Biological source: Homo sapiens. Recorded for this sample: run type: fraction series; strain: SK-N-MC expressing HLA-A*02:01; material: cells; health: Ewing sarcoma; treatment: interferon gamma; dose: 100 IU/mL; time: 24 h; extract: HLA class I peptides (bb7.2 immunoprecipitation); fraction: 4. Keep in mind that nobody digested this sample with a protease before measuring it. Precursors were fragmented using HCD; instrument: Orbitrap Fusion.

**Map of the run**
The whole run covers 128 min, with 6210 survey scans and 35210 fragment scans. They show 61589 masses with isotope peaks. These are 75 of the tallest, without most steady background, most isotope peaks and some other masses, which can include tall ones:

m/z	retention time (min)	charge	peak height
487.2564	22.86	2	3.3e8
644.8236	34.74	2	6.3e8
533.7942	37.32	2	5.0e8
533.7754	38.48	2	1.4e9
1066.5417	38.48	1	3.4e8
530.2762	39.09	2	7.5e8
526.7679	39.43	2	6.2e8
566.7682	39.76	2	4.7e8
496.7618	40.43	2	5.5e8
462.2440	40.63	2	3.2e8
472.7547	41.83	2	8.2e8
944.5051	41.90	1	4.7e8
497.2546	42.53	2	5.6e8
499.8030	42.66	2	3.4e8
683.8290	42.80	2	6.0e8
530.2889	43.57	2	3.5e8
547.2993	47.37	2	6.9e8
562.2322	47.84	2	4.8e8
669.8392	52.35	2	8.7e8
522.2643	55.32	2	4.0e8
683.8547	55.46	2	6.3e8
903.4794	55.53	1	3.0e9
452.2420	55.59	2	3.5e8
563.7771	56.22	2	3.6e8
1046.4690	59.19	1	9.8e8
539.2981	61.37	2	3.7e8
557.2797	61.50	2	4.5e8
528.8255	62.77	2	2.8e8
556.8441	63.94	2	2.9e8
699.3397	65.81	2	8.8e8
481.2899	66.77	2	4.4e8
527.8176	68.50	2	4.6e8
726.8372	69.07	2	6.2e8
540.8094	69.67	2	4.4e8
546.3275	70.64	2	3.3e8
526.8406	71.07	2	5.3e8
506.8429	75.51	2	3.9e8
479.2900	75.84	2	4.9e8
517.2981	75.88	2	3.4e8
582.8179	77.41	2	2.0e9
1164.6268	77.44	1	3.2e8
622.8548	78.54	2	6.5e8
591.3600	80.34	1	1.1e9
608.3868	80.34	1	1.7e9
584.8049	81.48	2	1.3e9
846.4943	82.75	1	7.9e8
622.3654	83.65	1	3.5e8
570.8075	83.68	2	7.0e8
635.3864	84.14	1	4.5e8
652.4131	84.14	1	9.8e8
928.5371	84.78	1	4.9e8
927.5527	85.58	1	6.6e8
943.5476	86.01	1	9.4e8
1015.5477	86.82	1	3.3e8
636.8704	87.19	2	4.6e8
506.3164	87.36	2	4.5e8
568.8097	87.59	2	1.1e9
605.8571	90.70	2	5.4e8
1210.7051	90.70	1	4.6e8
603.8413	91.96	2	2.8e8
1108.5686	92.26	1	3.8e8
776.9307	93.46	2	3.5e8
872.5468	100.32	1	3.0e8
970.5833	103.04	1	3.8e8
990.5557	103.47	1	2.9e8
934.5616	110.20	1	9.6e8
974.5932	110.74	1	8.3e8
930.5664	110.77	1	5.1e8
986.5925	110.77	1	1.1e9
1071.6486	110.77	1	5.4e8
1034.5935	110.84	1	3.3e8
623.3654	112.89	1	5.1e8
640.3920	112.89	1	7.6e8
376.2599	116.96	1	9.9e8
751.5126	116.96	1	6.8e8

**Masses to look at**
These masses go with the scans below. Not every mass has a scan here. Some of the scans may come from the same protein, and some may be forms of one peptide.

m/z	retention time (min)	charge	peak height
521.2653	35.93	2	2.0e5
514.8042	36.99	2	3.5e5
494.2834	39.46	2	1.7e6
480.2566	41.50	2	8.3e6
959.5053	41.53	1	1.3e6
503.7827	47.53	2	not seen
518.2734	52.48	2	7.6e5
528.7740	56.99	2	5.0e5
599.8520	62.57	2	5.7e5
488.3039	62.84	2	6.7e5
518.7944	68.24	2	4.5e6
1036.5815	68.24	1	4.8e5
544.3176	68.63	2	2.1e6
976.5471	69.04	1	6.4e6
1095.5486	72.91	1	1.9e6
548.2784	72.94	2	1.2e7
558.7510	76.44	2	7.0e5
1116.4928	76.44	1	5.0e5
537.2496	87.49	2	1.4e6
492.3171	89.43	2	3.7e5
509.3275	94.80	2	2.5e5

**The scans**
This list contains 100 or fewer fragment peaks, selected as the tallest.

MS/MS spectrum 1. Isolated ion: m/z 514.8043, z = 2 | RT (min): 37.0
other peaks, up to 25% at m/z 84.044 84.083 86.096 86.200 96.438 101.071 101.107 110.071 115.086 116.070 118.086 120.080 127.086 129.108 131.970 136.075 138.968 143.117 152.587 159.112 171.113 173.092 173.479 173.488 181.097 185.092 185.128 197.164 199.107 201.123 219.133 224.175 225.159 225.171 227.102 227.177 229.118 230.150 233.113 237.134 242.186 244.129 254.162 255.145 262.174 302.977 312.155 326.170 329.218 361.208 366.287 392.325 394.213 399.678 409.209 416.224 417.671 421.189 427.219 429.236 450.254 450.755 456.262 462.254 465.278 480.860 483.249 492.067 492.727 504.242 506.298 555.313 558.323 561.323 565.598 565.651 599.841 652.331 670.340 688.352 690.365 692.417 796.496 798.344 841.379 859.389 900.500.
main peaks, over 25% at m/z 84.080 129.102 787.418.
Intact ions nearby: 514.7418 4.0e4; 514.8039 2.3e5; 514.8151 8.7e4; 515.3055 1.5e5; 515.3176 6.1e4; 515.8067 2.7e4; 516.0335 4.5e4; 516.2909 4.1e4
Top hit: KLPEVTKDV
Est. probability: 0.99
Annotation: 84.080 -> immonium K-NH3, 787.418 -> y7, 394.213 -> y7 2+, 86.096 -> immonium L/I, 555.313 -> PEVTK internal, 326.170 -> PEV internal, 242.186 -> b2, 900.500 -> y8, 427.219 -> PEVT internal, 224.175 -> b2-H2O, 670.340 -> PEVTKD internal, 361.208 -> y3, 561.323 -> y5, 456.262 -> b8 2+, 462.254 -> y4, 118.086 -> y1, 84.044 -> immonium E-H2O, 690.365 -> y6, 101.107 -> a1, 233.113 -> y2, 450.755 -> y8 2+, 225.159 -> b2-NH3, 796.496 -> b7, 329.218 -> VTK internal

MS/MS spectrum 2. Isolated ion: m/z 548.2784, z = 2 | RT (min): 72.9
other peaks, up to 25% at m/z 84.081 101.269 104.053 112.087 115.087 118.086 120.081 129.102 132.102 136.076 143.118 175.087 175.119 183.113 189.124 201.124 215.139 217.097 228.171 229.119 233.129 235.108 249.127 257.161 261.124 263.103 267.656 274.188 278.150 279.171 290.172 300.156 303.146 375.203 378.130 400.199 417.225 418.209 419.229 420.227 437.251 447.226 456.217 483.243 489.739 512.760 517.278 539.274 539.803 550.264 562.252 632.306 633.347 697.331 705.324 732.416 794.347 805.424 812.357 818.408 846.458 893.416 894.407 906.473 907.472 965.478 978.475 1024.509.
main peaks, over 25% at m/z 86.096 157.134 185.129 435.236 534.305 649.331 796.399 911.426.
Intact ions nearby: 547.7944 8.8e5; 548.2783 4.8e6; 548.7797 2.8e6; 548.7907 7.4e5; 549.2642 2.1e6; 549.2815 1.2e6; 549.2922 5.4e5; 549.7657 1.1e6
Top hit: ALDFDPYRV
Est. probability: 0.99
Annotation: 534.305 -> y4, 911.426 -> y7, 157.134 -> a2, 86.096 -> immonium L/I, 185.129 -> b2, 796.399 -> y6, 649.331 -> y5, 300.156 -> b3, 120.081 -> immonium F, 562.252 -> b5, 235.108 -> DF-CO internal, 233.129 -> PY-CO internal, 136.076 -> immonium Y, 229.119 -> LD internal, 378.130 -> DFD internal, 489.739 -> b8 2+, 517.278 -> y4-NH3, 447.226 -> b4, 263.103 -> DF internal, 539.274 -> p-H2O 2+, 417.225 -> PYR internal, 419.229 -> a4, 274.188 -> y2, 261.124 -> PY internal, 456.217 -> y7 2+, 257.161 -> y2-NH3, 512.760 -> y8 2+, 420.227 -> y3-NH3, 437.251 -> y3, 118.086 -> y1, 201.124 -> LD-CO internal, 112.087 -> immonium R-NH3, 1024.509 -> y8, 894.407 -> y7-NH3, 267.656 -> y4 2+, 632.306 -> y5-NH3, 978.475 -> b8, 893.416 -> y7-H2O

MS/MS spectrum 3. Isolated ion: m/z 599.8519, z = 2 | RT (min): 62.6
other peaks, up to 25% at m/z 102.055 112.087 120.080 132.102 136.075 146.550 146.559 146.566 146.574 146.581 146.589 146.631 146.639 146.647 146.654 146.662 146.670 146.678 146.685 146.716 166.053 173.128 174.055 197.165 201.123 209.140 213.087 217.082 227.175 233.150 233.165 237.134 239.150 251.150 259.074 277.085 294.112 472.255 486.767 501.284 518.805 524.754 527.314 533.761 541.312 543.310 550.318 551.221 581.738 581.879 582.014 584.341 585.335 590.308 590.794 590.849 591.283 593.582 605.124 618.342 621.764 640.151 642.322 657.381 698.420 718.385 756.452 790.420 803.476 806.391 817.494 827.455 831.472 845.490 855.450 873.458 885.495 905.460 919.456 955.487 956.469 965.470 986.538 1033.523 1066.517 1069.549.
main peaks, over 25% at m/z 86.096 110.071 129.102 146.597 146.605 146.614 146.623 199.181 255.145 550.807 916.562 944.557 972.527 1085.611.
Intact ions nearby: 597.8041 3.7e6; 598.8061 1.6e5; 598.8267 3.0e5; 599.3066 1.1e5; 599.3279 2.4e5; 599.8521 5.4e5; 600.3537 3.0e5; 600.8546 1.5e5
Top hit: ILSEVRFVHV
Est. probability: 0.99
Annotation: 972.527 -> y8, 86.096 -> immonium L/I, 110.071 -> immonium H, 944.557 -> b8, 199.181 -> a2, 255.145 -> y2, 916.562 -> a8, 1085.611 -> y9, 756.452 -> y6, 541.312 -> b9 2+, 227.175 -> b2, 845.490 -> b7, 120.080 -> immonium F, 543.310 -> y9 2+, 817.494 -> a7, 885.495 -> y7, 698.420 -> b6, 657.381 -> y5, 486.767 -> y8 2+, 237.134 -> y2-H2O, 590.849 -> p-H2O 2+, 102.055 -> immonium E, 472.255 -> SEVR internal, 501.284 -> y4, 112.087 -> immonium R-NH3

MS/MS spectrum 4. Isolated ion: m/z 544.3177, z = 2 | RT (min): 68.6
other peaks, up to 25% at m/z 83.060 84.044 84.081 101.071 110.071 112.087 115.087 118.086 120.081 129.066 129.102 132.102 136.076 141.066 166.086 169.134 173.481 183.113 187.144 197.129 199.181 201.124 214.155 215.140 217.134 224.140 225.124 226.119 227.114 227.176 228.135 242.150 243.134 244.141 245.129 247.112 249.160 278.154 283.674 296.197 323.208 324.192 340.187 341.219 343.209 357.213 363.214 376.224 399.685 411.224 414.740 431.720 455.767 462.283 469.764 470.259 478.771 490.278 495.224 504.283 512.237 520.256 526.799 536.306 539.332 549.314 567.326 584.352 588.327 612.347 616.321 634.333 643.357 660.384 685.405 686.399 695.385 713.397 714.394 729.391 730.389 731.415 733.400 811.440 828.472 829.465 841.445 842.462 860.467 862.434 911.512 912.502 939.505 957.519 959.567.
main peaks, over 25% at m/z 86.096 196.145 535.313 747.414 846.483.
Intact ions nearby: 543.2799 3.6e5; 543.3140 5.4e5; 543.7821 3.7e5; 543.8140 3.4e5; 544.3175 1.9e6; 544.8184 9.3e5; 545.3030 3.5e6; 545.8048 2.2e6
Top hit: QLVSRFPQL
Est. probability: 0.99
Annotation: 535.313 -> p-H2O 2+, 86.096 -> immonium L/I, 846.483 -> y7, 747.414 -> y6, 714.394 -> b6-NH3, 120.081 -> immonium F, 214.155 -> a2, 567.326 -> b5-NH3, 357.213 -> y3, 132.102 -> y1, 84.044 -> immonium Q-NH3, 242.150 -> b2, 224.140 -> b2-H2O, 939.505 -> b8-NH3, 730.389 -> y6-NH3, 226.119 -> PQ internal, 470.259 -> b8-NH3 2+, 101.071 -> a1, 340.187 -> y3-NH3, 478.771 -> b8 2+, 829.465 -> y7-NH3, 469.764 -> b8-H2O 2+, 343.209 -> VSR internal, 660.384 -> y5, 341.219 -> b3, 959.567 -> y8, 324.192 -> b3-NH3, 504.283 -> y4, 731.415 -> b6, 243.134 -> y2-NH3, 584.352 -> b5, 828.472 -> b7, 244.141 -> SR internal, 112.087 -> immonium R-NH3, 245.129 -> FP internal, 225.124 -> b2-NH3, 490.278 -> VSRF internal, 217.134 -> FP-CO internal, 414.740 -> b7 2+, 643.357 -> y5-NH3, 323.208 -> b3-H2O, 283.674 -> b5-H2O 2+, 811.440 -> b7-NH3, 411.224 -> b4-NH3

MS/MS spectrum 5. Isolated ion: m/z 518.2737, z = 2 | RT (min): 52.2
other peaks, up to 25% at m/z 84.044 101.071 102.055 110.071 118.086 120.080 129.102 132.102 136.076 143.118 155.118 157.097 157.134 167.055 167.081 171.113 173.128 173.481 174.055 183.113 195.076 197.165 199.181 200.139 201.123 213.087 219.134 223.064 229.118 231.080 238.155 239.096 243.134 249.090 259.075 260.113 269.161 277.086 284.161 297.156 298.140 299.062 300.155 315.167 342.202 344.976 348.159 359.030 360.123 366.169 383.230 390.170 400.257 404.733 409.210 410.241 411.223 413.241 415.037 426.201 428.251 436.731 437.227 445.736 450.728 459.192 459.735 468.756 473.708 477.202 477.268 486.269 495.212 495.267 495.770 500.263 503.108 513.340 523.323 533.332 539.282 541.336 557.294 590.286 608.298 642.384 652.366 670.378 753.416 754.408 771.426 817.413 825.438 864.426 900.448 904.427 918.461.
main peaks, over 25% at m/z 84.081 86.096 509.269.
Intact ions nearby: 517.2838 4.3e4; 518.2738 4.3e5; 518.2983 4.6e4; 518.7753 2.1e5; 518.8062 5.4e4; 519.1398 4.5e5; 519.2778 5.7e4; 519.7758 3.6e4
Top hit: KADILEM[+15.9949]TV
Est. probability: 0.99
Annotation: 509.269 -> p-H2O 2+, 84.081 -> immonium K-NH3, 86.096 -> immonium L/I, 219.134 -> y2, 817.413 -> b7, 670.378 -> b6, 118.086 -> y1, 541.336 -> b5, 918.461 -> b8, 428.251 -> b4, 459.735 -> b8 2+, 201.123 -> y2-H2O, 315.167 -> b3, 495.212 -> y4, 513.340 -> a5, 753.416 -> b7-CH4SO, 366.169 -> y3, 277.086 -> EM[+15.9949] internal, 102.055 -> immonium E, 348.159 -> y3-H2O, 608.298 -> y5, 900.448 -> b8-H2O, 400.257 -> a4, 84.044 -> immonium E-H2O, 409.210 -> b7 2+, 259.075 -> EM[+15.9949]-H2O internal, 229.118 -> DI internal, 450.728 -> b8-H2O 2+, 300.155 -> ADI internal, 297.156 -> b3-H2O, 200.139 -> b2, 243.134 -> LE internal, 477.202 -> y4-H2O, 298.140 -> b3-NH3, 410.241 -> b4-H2O, 249.090 -> M[+15.9949]T internal, 183.113 -> b2-NH3, 642.384 -> a6, 590.286 -> y5-H2O, 523.323 -> b5-H2O, 413.241 -> ADIL internal, 390.170 -> LEM[+15.9949] internal, 231.080 -> M[+15.9949]T-H2O internal, 411.223 -> b4-NH3, 342.202 -> DIL internal, 652.366 -> b6-H2O

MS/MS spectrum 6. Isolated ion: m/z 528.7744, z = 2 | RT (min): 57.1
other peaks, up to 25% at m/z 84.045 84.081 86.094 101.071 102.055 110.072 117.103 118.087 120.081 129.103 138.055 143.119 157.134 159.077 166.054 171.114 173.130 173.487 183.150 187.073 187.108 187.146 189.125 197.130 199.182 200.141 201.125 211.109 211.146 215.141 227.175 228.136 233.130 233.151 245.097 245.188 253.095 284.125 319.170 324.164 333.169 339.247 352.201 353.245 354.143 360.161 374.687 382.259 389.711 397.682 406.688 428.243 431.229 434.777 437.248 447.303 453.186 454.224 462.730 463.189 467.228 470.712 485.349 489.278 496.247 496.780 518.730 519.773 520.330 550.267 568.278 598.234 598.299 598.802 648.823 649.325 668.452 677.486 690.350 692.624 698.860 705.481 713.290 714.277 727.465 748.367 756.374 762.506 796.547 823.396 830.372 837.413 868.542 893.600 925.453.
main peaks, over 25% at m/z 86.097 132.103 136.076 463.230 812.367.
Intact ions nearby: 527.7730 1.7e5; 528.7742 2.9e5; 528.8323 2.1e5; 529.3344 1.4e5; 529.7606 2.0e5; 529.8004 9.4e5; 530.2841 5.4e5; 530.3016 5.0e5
Top hit: TIHDTPM[+15.9949]LL
Est. probability: 0.99
Annotation: 86.097 -> immonium L/I, 463.230 -> b8 2+, 812.367 -> b7, 132.103 -> y1, 245.188 -> y2, 568.278 -> b5, 925.453 -> b8, 406.688 -> b7 2+, 110.072 -> immonium H, 333.169 -> b6 2+, 253.095 -> HD internal, 454.224 -> b8-H2O 2+, 187.146 -> a2, 519.773 -> p-H2O 2+, 467.228 -> b4, 550.267 -> b5-H2O, 352.201 -> b3, 324.164 -> b6-H2O 2+, 496.780 -> p-CH4SO 2+, 354.143 -> HDT internal, 748.367 -> b7-CH4SO, 397.682 -> b7-H2O 2+, 489.278 -> y4, 215.141 -> b2, 245.097 -> PM[+15.9949] internal, 227.175 -> y2-H2O, 197.130 -> b2-H2O

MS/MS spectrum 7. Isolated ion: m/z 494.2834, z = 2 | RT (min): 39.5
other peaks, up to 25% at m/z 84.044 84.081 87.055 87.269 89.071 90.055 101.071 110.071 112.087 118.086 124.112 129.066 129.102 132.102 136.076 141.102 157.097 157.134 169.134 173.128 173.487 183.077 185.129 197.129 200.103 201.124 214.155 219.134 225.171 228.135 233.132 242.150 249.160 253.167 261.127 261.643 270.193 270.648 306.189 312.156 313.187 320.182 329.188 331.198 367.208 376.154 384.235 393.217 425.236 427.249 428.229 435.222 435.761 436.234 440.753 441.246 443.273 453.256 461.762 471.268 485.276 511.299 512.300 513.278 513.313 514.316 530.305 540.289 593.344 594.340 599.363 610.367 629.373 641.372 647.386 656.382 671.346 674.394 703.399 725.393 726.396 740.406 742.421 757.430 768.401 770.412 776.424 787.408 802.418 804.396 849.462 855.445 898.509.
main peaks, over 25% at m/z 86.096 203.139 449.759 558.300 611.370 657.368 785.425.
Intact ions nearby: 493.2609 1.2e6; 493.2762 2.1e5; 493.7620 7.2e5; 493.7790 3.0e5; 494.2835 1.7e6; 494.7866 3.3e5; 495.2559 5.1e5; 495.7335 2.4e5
Top hit: RLNSSVQLA
Est. probability: 0.99
Annotation: 785.425 -> b7, 86.096 -> immonium L/I, 657.368 -> b6, 449.759 -> b8 2+, 558.300 -> b5, 203.139 -> y2, 629.373 -> a6, 393.217 -> b7 2+, 757.430 -> a7, 101.071 -> immonium Q, 540.289 -> b5-H2O, 84.044 -> immonium Q-NH3, 441.246 -> b8-NH3 2+, 530.305 -> a5, 329.188 -> b6 2+, 320.182 -> b6-H2O 2+, 331.198 -> y3, 90.055 -> y1, 471.268 -> b4, 485.276 -> p-H2O 2+, 313.187 -> y3-H2O, 384.235 -> b3, 270.648 -> b5-H2O 2+, 228.135 -> LN internal, 768.401 -> b7-NH3, 185.129 -> y2-H2O, 440.753 -> b8-H2O 2+, 898.509 -> b8, 270.193 -> b2, 112.087 -> immonium R-NH3, 453.256 -> b4-H2O, 242.150 -> QL internal, 87.055 -> immonium N, 253.167 -> b2-NH3, 214.155 -> QL-CO internal, 443.273 -> a4, 367.208 -> b3-NH3
Probably co-isolated: M[+15.9949]IDPPRAAV (2+), giving 118.086 -> y1, 261.127 -> b2, 376.154 -> b3, 513.313 -> y5, 610.367 -> y6, 725.393 -> y7

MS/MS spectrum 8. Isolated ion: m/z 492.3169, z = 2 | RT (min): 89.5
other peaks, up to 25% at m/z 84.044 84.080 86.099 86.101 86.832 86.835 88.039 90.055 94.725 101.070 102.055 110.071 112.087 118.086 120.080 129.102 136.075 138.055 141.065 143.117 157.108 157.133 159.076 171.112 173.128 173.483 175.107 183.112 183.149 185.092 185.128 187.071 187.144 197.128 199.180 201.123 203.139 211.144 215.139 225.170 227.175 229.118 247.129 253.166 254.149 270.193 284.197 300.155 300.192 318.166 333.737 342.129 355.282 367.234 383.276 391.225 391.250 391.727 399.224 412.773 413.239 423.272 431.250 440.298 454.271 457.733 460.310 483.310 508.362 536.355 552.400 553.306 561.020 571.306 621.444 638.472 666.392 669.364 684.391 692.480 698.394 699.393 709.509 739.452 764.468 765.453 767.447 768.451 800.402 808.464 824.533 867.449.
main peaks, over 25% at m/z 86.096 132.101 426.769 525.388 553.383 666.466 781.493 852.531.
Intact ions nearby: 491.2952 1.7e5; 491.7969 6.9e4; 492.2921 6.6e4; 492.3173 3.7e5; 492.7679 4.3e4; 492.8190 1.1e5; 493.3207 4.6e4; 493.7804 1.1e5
Top hit: RILGIIDAI
Est. probability: 0.99
Annotation: 86.096 -> immonium L/I, 781.493 -> b7, 553.383 -> b5, 852.531 -> b8, 132.101 -> y1, 525.388 -> a5, 426.769 -> b8 2+, 666.466 -> b6, 203.139 -> y2, 229.118 -> ID internal, 440.298 -> b4, 638.472 -> a6, 391.250 -> b7 2+, 159.076 -> DA-CO internal, 187.071 -> DA internal, 318.166 -> y3, 431.250 -> y4, 300.155 -> y3-H2O, 383.276 -> b3, 143.117 -> LG-CO internal, 483.310 -> p-H2O 2+, 764.468 -> b7-NH3, 423.272 -> b4-NH3, 199.180 -> IL-CO internal, 185.128 -> y2-H2O, 413.239 -> y4-H2O, 253.166 -> b2-NH3, 824.533 -> a8, 227.175 -> IL internal, 284.197 -> ILG internal, 201.123 -> ID-CO internal, 88.039 -> immonium D, 112.087 -> immonium R-NH3, 536.355 -> b5-NH3, 270.193 -> b2, 171.112 -> LG internal, 333.737 -> b6 2+, 399.224 -> GIID internal, 355.282 -> a3

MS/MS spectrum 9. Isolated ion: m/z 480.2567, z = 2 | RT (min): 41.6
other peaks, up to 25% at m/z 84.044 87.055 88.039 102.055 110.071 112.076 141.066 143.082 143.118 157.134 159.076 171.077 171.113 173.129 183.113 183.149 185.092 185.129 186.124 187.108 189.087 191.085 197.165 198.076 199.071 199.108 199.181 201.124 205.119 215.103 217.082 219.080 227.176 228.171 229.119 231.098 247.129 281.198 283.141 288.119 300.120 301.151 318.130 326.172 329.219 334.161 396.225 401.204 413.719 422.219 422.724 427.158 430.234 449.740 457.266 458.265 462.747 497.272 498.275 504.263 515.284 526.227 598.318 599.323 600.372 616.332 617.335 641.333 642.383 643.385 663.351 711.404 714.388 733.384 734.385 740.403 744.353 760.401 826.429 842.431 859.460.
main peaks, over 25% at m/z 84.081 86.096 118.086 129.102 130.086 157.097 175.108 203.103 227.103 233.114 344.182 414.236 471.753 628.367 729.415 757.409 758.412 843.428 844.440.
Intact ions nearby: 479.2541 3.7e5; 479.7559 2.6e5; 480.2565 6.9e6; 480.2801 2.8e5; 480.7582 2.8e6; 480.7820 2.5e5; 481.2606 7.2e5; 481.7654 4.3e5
Top hit: TTDGKLPEV
Est. probability: 0.99
Annotation: 118.086 -> y1, 203.103 -> b2, 175.108 -> a2, 86.096 -> immonium L/I, 84.081 -> immonium K-NH3, 344.182 -> y3, 414.236 -> DGKL internal, 757.409 -> y7, 84.044 -> immonium E-H2O, 229.119 -> y2-H2O, 185.092 -> b2-H2O, 301.151 -> DGK internal, 88.039 -> immonium D, 616.332 -> b6, 642.383 -> y6, 457.266 -> y4, 102.055 -> immonium E, 300.120 -> b3-H2O, 326.172 -> y3-H2O, 247.129 -> y2, 318.130 -> b3, 598.318 -> b6-H2O, 842.431 -> b8

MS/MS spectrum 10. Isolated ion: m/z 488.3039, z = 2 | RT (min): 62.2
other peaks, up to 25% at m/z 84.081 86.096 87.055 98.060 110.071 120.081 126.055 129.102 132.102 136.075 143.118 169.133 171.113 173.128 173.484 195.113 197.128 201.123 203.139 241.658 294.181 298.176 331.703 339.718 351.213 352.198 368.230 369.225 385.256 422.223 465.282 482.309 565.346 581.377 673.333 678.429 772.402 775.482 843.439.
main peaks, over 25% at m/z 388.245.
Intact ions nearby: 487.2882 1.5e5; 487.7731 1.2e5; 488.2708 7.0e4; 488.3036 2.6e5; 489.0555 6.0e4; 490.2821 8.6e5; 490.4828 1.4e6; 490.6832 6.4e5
Top hit: SLPPVPPRL
Est. probability: 0.99
Annotation: 388.245 -> y7 2+, 678.429 -> y6, 482.309 -> y4, 86.096 -> immonium L/I, 173.128 -> a2, 775.482 -> y7, 169.133 -> PV-CO internal, 465.282 -> y4-NH3, 339.718 -> y6 2+, 132.102 -> y1, 197.128 -> PV internal, 581.377 -> y5, 201.123 -> b2, 294.181 -> PPV internal, 241.658 -> y4 2+, 195.113 -> PP internal, 385.256 -> y3, 351.213 -> PPR internal, 368.230 -> y3-NH3, 298.176 -> b3

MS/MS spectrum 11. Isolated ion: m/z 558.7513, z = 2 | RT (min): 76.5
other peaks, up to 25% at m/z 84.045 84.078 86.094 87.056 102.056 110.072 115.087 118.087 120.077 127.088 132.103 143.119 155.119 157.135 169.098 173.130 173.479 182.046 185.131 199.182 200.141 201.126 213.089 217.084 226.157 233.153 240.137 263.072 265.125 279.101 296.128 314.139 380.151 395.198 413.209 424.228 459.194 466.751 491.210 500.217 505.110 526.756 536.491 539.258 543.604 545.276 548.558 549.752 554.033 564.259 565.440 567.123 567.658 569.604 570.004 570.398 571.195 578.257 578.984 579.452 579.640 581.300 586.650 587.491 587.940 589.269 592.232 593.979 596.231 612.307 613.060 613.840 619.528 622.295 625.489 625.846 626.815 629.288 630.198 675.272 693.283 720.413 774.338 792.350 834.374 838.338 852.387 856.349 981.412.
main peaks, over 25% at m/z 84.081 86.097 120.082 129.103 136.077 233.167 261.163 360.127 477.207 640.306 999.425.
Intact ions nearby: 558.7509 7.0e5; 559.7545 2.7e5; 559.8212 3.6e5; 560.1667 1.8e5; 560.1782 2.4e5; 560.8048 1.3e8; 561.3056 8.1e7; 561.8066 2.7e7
Top hit: FLYDTPDM[+15.9949]V
Est. probability: 0.99
Annotation: 120.082 -> immonium F, 86.097 -> immonium L/I, 477.207 -> y4, 233.167 -> a2, 640.306 -> b5, 261.163 -> b2, 136.077 -> immonium Y, 999.425 -> b8, 360.127 -> PDM[+15.9949] internal, 118.087 -> y1, 549.752 -> p-H2O 2+, 852.387 -> b7, 856.349 -> y7, 213.089 -> PD internal, 526.756 -> p-CH4SO 2+, 314.139 -> DTP internal, 265.125 -> y2, 792.350 -> y7-CH4SO, 539.258 -> b4, 578.257 -> y5, 201.126 -> y2-CH4SO, 279.101 -> YD internal, 380.151 -> y3, 296.128 -> DTP-H2O internal, 413.209 -> y4-CH4SO, 622.295 -> b5-H2O, 217.084 -> DT internal, 424.228 -> b3, 675.272 -> y6-H2O, 459.194 -> y4-H2O, 838.338 -> y7-H2O, 981.412 -> b8-H2O, 693.283 -> y6, 263.072 -> DM[+15.9949] internal, 612.307 -> a5, 629.288 -> y6-CH4SO, 834.374 -> b7-H2O

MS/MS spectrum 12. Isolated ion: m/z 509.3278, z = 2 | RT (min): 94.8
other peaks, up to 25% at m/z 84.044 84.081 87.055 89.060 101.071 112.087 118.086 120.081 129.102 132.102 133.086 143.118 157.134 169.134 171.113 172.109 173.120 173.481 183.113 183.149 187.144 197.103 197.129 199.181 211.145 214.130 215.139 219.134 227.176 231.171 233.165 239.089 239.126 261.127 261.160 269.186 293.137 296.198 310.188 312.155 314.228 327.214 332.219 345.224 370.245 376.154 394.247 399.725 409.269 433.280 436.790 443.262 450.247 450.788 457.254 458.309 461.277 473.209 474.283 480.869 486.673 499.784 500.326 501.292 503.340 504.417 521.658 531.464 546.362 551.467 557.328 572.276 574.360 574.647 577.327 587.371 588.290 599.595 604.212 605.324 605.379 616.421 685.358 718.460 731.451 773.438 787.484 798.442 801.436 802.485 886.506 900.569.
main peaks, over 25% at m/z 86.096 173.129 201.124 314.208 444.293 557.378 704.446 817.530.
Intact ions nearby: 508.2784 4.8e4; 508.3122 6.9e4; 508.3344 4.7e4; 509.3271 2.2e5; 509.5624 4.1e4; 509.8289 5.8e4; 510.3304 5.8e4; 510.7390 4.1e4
Top hit: SLLFIGRLV
Est. probability: 0.99
Annotation: 86.096 -> immonium L/I, 704.446 -> y6, 173.129 -> a2, 557.378 -> y5, 201.124 -> b2, 817.530 -> y7, 444.293 -> y4, 314.208 -> b3, 233.165 -> LF-CO internal, 120.081 -> immonium F, 409.269 -> y7 2+, 461.277 -> b4, 118.086 -> y1, 261.160 -> LF internal, 574.360 -> b5, 787.484 -> b7, 474.283 -> FIGR internal, 900.569 -> b8, 231.171 -> y2, 327.214 -> IGR internal, 370.245 -> y3-NH3, 433.280 -> a4, 214.130 -> GR internal, 143.118 -> IG-CO internal, 112.087 -> immonium R-NH3, 199.181 -> LL-CO internal, 171.113 -> IG internal, 394.247 -> b7 2+, 450.788 -> b8 2+, 227.176 -> LL internal, 546.362 -> a5, 500.326 -> p-H2O 2+, 296.198 -> b3-H2O, 443.262 -> b4-H2O, 183.113 -> b2-H2O

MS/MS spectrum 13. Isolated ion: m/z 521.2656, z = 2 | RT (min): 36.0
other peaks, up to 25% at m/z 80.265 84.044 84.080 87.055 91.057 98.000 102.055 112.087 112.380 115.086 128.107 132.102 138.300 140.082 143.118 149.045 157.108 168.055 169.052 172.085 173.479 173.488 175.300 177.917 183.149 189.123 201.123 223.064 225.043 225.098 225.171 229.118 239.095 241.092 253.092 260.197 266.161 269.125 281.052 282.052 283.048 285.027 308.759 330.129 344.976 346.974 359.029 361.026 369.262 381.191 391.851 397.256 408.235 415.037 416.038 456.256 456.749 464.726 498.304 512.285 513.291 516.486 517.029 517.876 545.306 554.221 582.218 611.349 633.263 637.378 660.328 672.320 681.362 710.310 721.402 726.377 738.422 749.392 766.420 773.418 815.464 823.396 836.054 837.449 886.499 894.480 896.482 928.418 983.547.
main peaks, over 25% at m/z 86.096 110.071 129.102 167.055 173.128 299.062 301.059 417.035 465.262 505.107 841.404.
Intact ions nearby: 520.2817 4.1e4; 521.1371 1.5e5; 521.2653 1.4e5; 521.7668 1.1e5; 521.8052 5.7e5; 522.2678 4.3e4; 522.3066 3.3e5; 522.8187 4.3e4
Top hit: SLDDVDHKI
Est. probability: 0.99
Annotation: 173.128 -> a2, 86.096 -> immonium L/I, 841.404 -> y7, 110.071 -> immonium H, 84.080 -> immonium K-NH3, 201.123 -> b2, 397.256 -> y3, 726.377 -> y6, 132.102 -> y1, 260.197 -> y2, 823.396 -> y7-H2O, 611.349 -> y5, 512.285 -> y4, 330.129 -> DDV internal, 381.191 -> DHK internal

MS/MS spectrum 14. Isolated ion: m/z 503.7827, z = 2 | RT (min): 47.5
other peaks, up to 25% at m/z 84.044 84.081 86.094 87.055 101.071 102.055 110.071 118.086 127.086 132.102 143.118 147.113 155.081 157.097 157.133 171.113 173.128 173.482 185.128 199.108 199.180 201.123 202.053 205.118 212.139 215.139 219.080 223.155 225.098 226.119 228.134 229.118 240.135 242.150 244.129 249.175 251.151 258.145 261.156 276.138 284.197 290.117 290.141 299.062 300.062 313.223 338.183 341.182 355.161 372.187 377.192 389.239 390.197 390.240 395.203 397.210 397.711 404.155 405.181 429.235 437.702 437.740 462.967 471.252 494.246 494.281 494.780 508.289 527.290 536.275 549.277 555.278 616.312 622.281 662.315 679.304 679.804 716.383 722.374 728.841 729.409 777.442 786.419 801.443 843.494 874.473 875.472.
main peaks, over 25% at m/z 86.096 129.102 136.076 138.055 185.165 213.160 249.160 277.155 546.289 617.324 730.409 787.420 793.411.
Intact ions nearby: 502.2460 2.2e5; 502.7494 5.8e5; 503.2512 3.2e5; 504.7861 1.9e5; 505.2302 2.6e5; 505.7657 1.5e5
Top hit: YLIAKGQDV
Est. probability: 0.85
Other candidates: something unlisted 0.15
Annotation: 730.409 -> y7, 86.096 -> immonium L/I, 249.160 -> a2, 136.076 -> immonium Y, 277.155 -> b2, 617.324 -> y6, 546.289 -> y5, 84.081 -> immonium K-NH3, 390.240 -> b3, 118.086 -> y1, 494.780 -> p-H2O 2+, 843.494 -> y8, 101.071 -> immonium Q, 84.044 -> immonium Q-NH3, 313.223 -> IAK internal

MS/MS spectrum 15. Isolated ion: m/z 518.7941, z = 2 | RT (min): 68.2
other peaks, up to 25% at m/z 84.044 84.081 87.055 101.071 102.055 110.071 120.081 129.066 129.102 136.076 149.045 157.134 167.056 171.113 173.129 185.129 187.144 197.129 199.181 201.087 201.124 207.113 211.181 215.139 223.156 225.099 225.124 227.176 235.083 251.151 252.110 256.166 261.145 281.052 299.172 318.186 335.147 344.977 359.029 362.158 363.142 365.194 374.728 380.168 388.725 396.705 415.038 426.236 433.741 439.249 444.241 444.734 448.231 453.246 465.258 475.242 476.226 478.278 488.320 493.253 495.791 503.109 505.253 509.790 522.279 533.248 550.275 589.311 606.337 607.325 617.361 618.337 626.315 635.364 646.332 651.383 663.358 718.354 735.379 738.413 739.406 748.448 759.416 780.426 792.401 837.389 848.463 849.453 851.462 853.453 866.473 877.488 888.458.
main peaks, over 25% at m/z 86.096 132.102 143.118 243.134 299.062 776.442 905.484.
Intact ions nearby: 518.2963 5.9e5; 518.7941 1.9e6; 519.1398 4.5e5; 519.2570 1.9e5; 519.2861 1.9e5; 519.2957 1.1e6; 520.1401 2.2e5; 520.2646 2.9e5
Top hit: GLQNHIIEI
Est. probability: 0.99
Annotation: 86.096 -> immonium L/I, 905.484 -> b8, 776.442 -> b7, 132.102 -> y1, 243.134 -> y2-H2O, 143.118 -> a2, 453.246 -> b8 2+, 663.358 -> b6, 110.071 -> immonium H, 550.275 -> b5, 261.145 -> y2, 509.790 -> p-H2O 2+, 84.044 -> immonium E-H2O, 171.113 -> b2, 522.279 -> a5, 380.168 -> QNH internal, 252.110 -> NH internal, 101.071 -> immonium Q, 635.364 -> a6, 102.055 -> immonium E, 365.194 -> NHI internal, 866.473 -> y7, 493.253 -> LQNH internal, 223.156 -> HI-CO internal, 433.741 -> y7 2+, 646.332 -> b6-NH3, 299.172 -> b3, 251.151 -> HI internal, 748.448 -> a7, 738.413 -> y6, 849.453 -> y7-NH3, 759.416 -> b7-NH3, 444.734 -> b8-NH3 2+, 533.248 -> b5-NH3, 388.725 -> b7 2+, 888.458 -> b8-NH3, 848.463 -> y7-H2O, 199.181 -> II-CO internal, 227.176 -> II internal, 877.488 -> a8, 478.278 -> NHII internal, 87.055 -> immonium N, 444.241 -> b8-H2O 2+

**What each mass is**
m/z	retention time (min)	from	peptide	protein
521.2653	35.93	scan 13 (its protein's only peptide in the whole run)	SLDDVDHKI	STIM1 (rests on one peptide)
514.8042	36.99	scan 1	KLPEVTKDV	SERPINH1
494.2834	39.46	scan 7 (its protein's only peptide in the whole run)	RLNSSVQLA	ARMCX3 (rests on one peptide)
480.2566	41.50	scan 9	TTDGKLPEV	SERPINH1
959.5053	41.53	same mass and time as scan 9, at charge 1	TTDGKLPEV	SERPINH1
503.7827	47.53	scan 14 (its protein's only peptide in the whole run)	YLIAKGQDV	ZDHHC17 (rests on one peptide)
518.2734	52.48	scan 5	KADILEM[+15.9949]TV	HES1 (or a close relative)
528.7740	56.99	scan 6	TIHDTPM[+15.9949]LL	NEB
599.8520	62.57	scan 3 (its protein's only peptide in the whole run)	ILSEVRFVHV	POMT1 (rests on one peptide)
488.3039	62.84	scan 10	SLPPVPPRL	CBLB (or a close relative)
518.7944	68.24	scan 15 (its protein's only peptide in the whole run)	GLQNHIIEI	PAN2 (rests on one peptide)
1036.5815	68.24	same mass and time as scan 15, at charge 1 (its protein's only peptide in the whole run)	GLQNHIIEI	PAN2 (rests on one peptide)
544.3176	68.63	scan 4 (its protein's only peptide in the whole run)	QLVSRFPQL	NCAPH2 (rests on one peptide)
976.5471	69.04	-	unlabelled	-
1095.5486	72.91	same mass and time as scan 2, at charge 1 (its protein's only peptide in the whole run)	ALDFDPYRV	DNAJC16 (rests on one peptide)
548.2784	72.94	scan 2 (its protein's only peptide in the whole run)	ALDFDPYRV	DNAJC16 (rests on one peptide)
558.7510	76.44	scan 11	FLYDTPDM[+15.9949]V	NEB
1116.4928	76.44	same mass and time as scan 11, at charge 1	FLYDTPDM[+15.9949]V	NEB
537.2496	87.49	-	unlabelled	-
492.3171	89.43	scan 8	RILGIIDAI	CBLB
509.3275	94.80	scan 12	SLLFIGRLV	SERPINH1

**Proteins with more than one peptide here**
- Scans 1, 9 and 12: 3 peptides of Serpin H1 (SERPINH1, P50454). These scans cover residues 180-192 and 399-407 of its 418 residues.
- Scans 6 and 11: 2 peptides of Nebulin (NEB, P20929). These scans cover residues 6805-6813 and 7191-7199 of its 8525 residues.
- Scans 8 and 10: 2 peptides of E3 ubiquitin-protein ligase CBL-B (CBLB, Q13191). These scans cover residues 21-29 and 503-511 of its 982 residues. 1 of the peptides could also come from a close relative.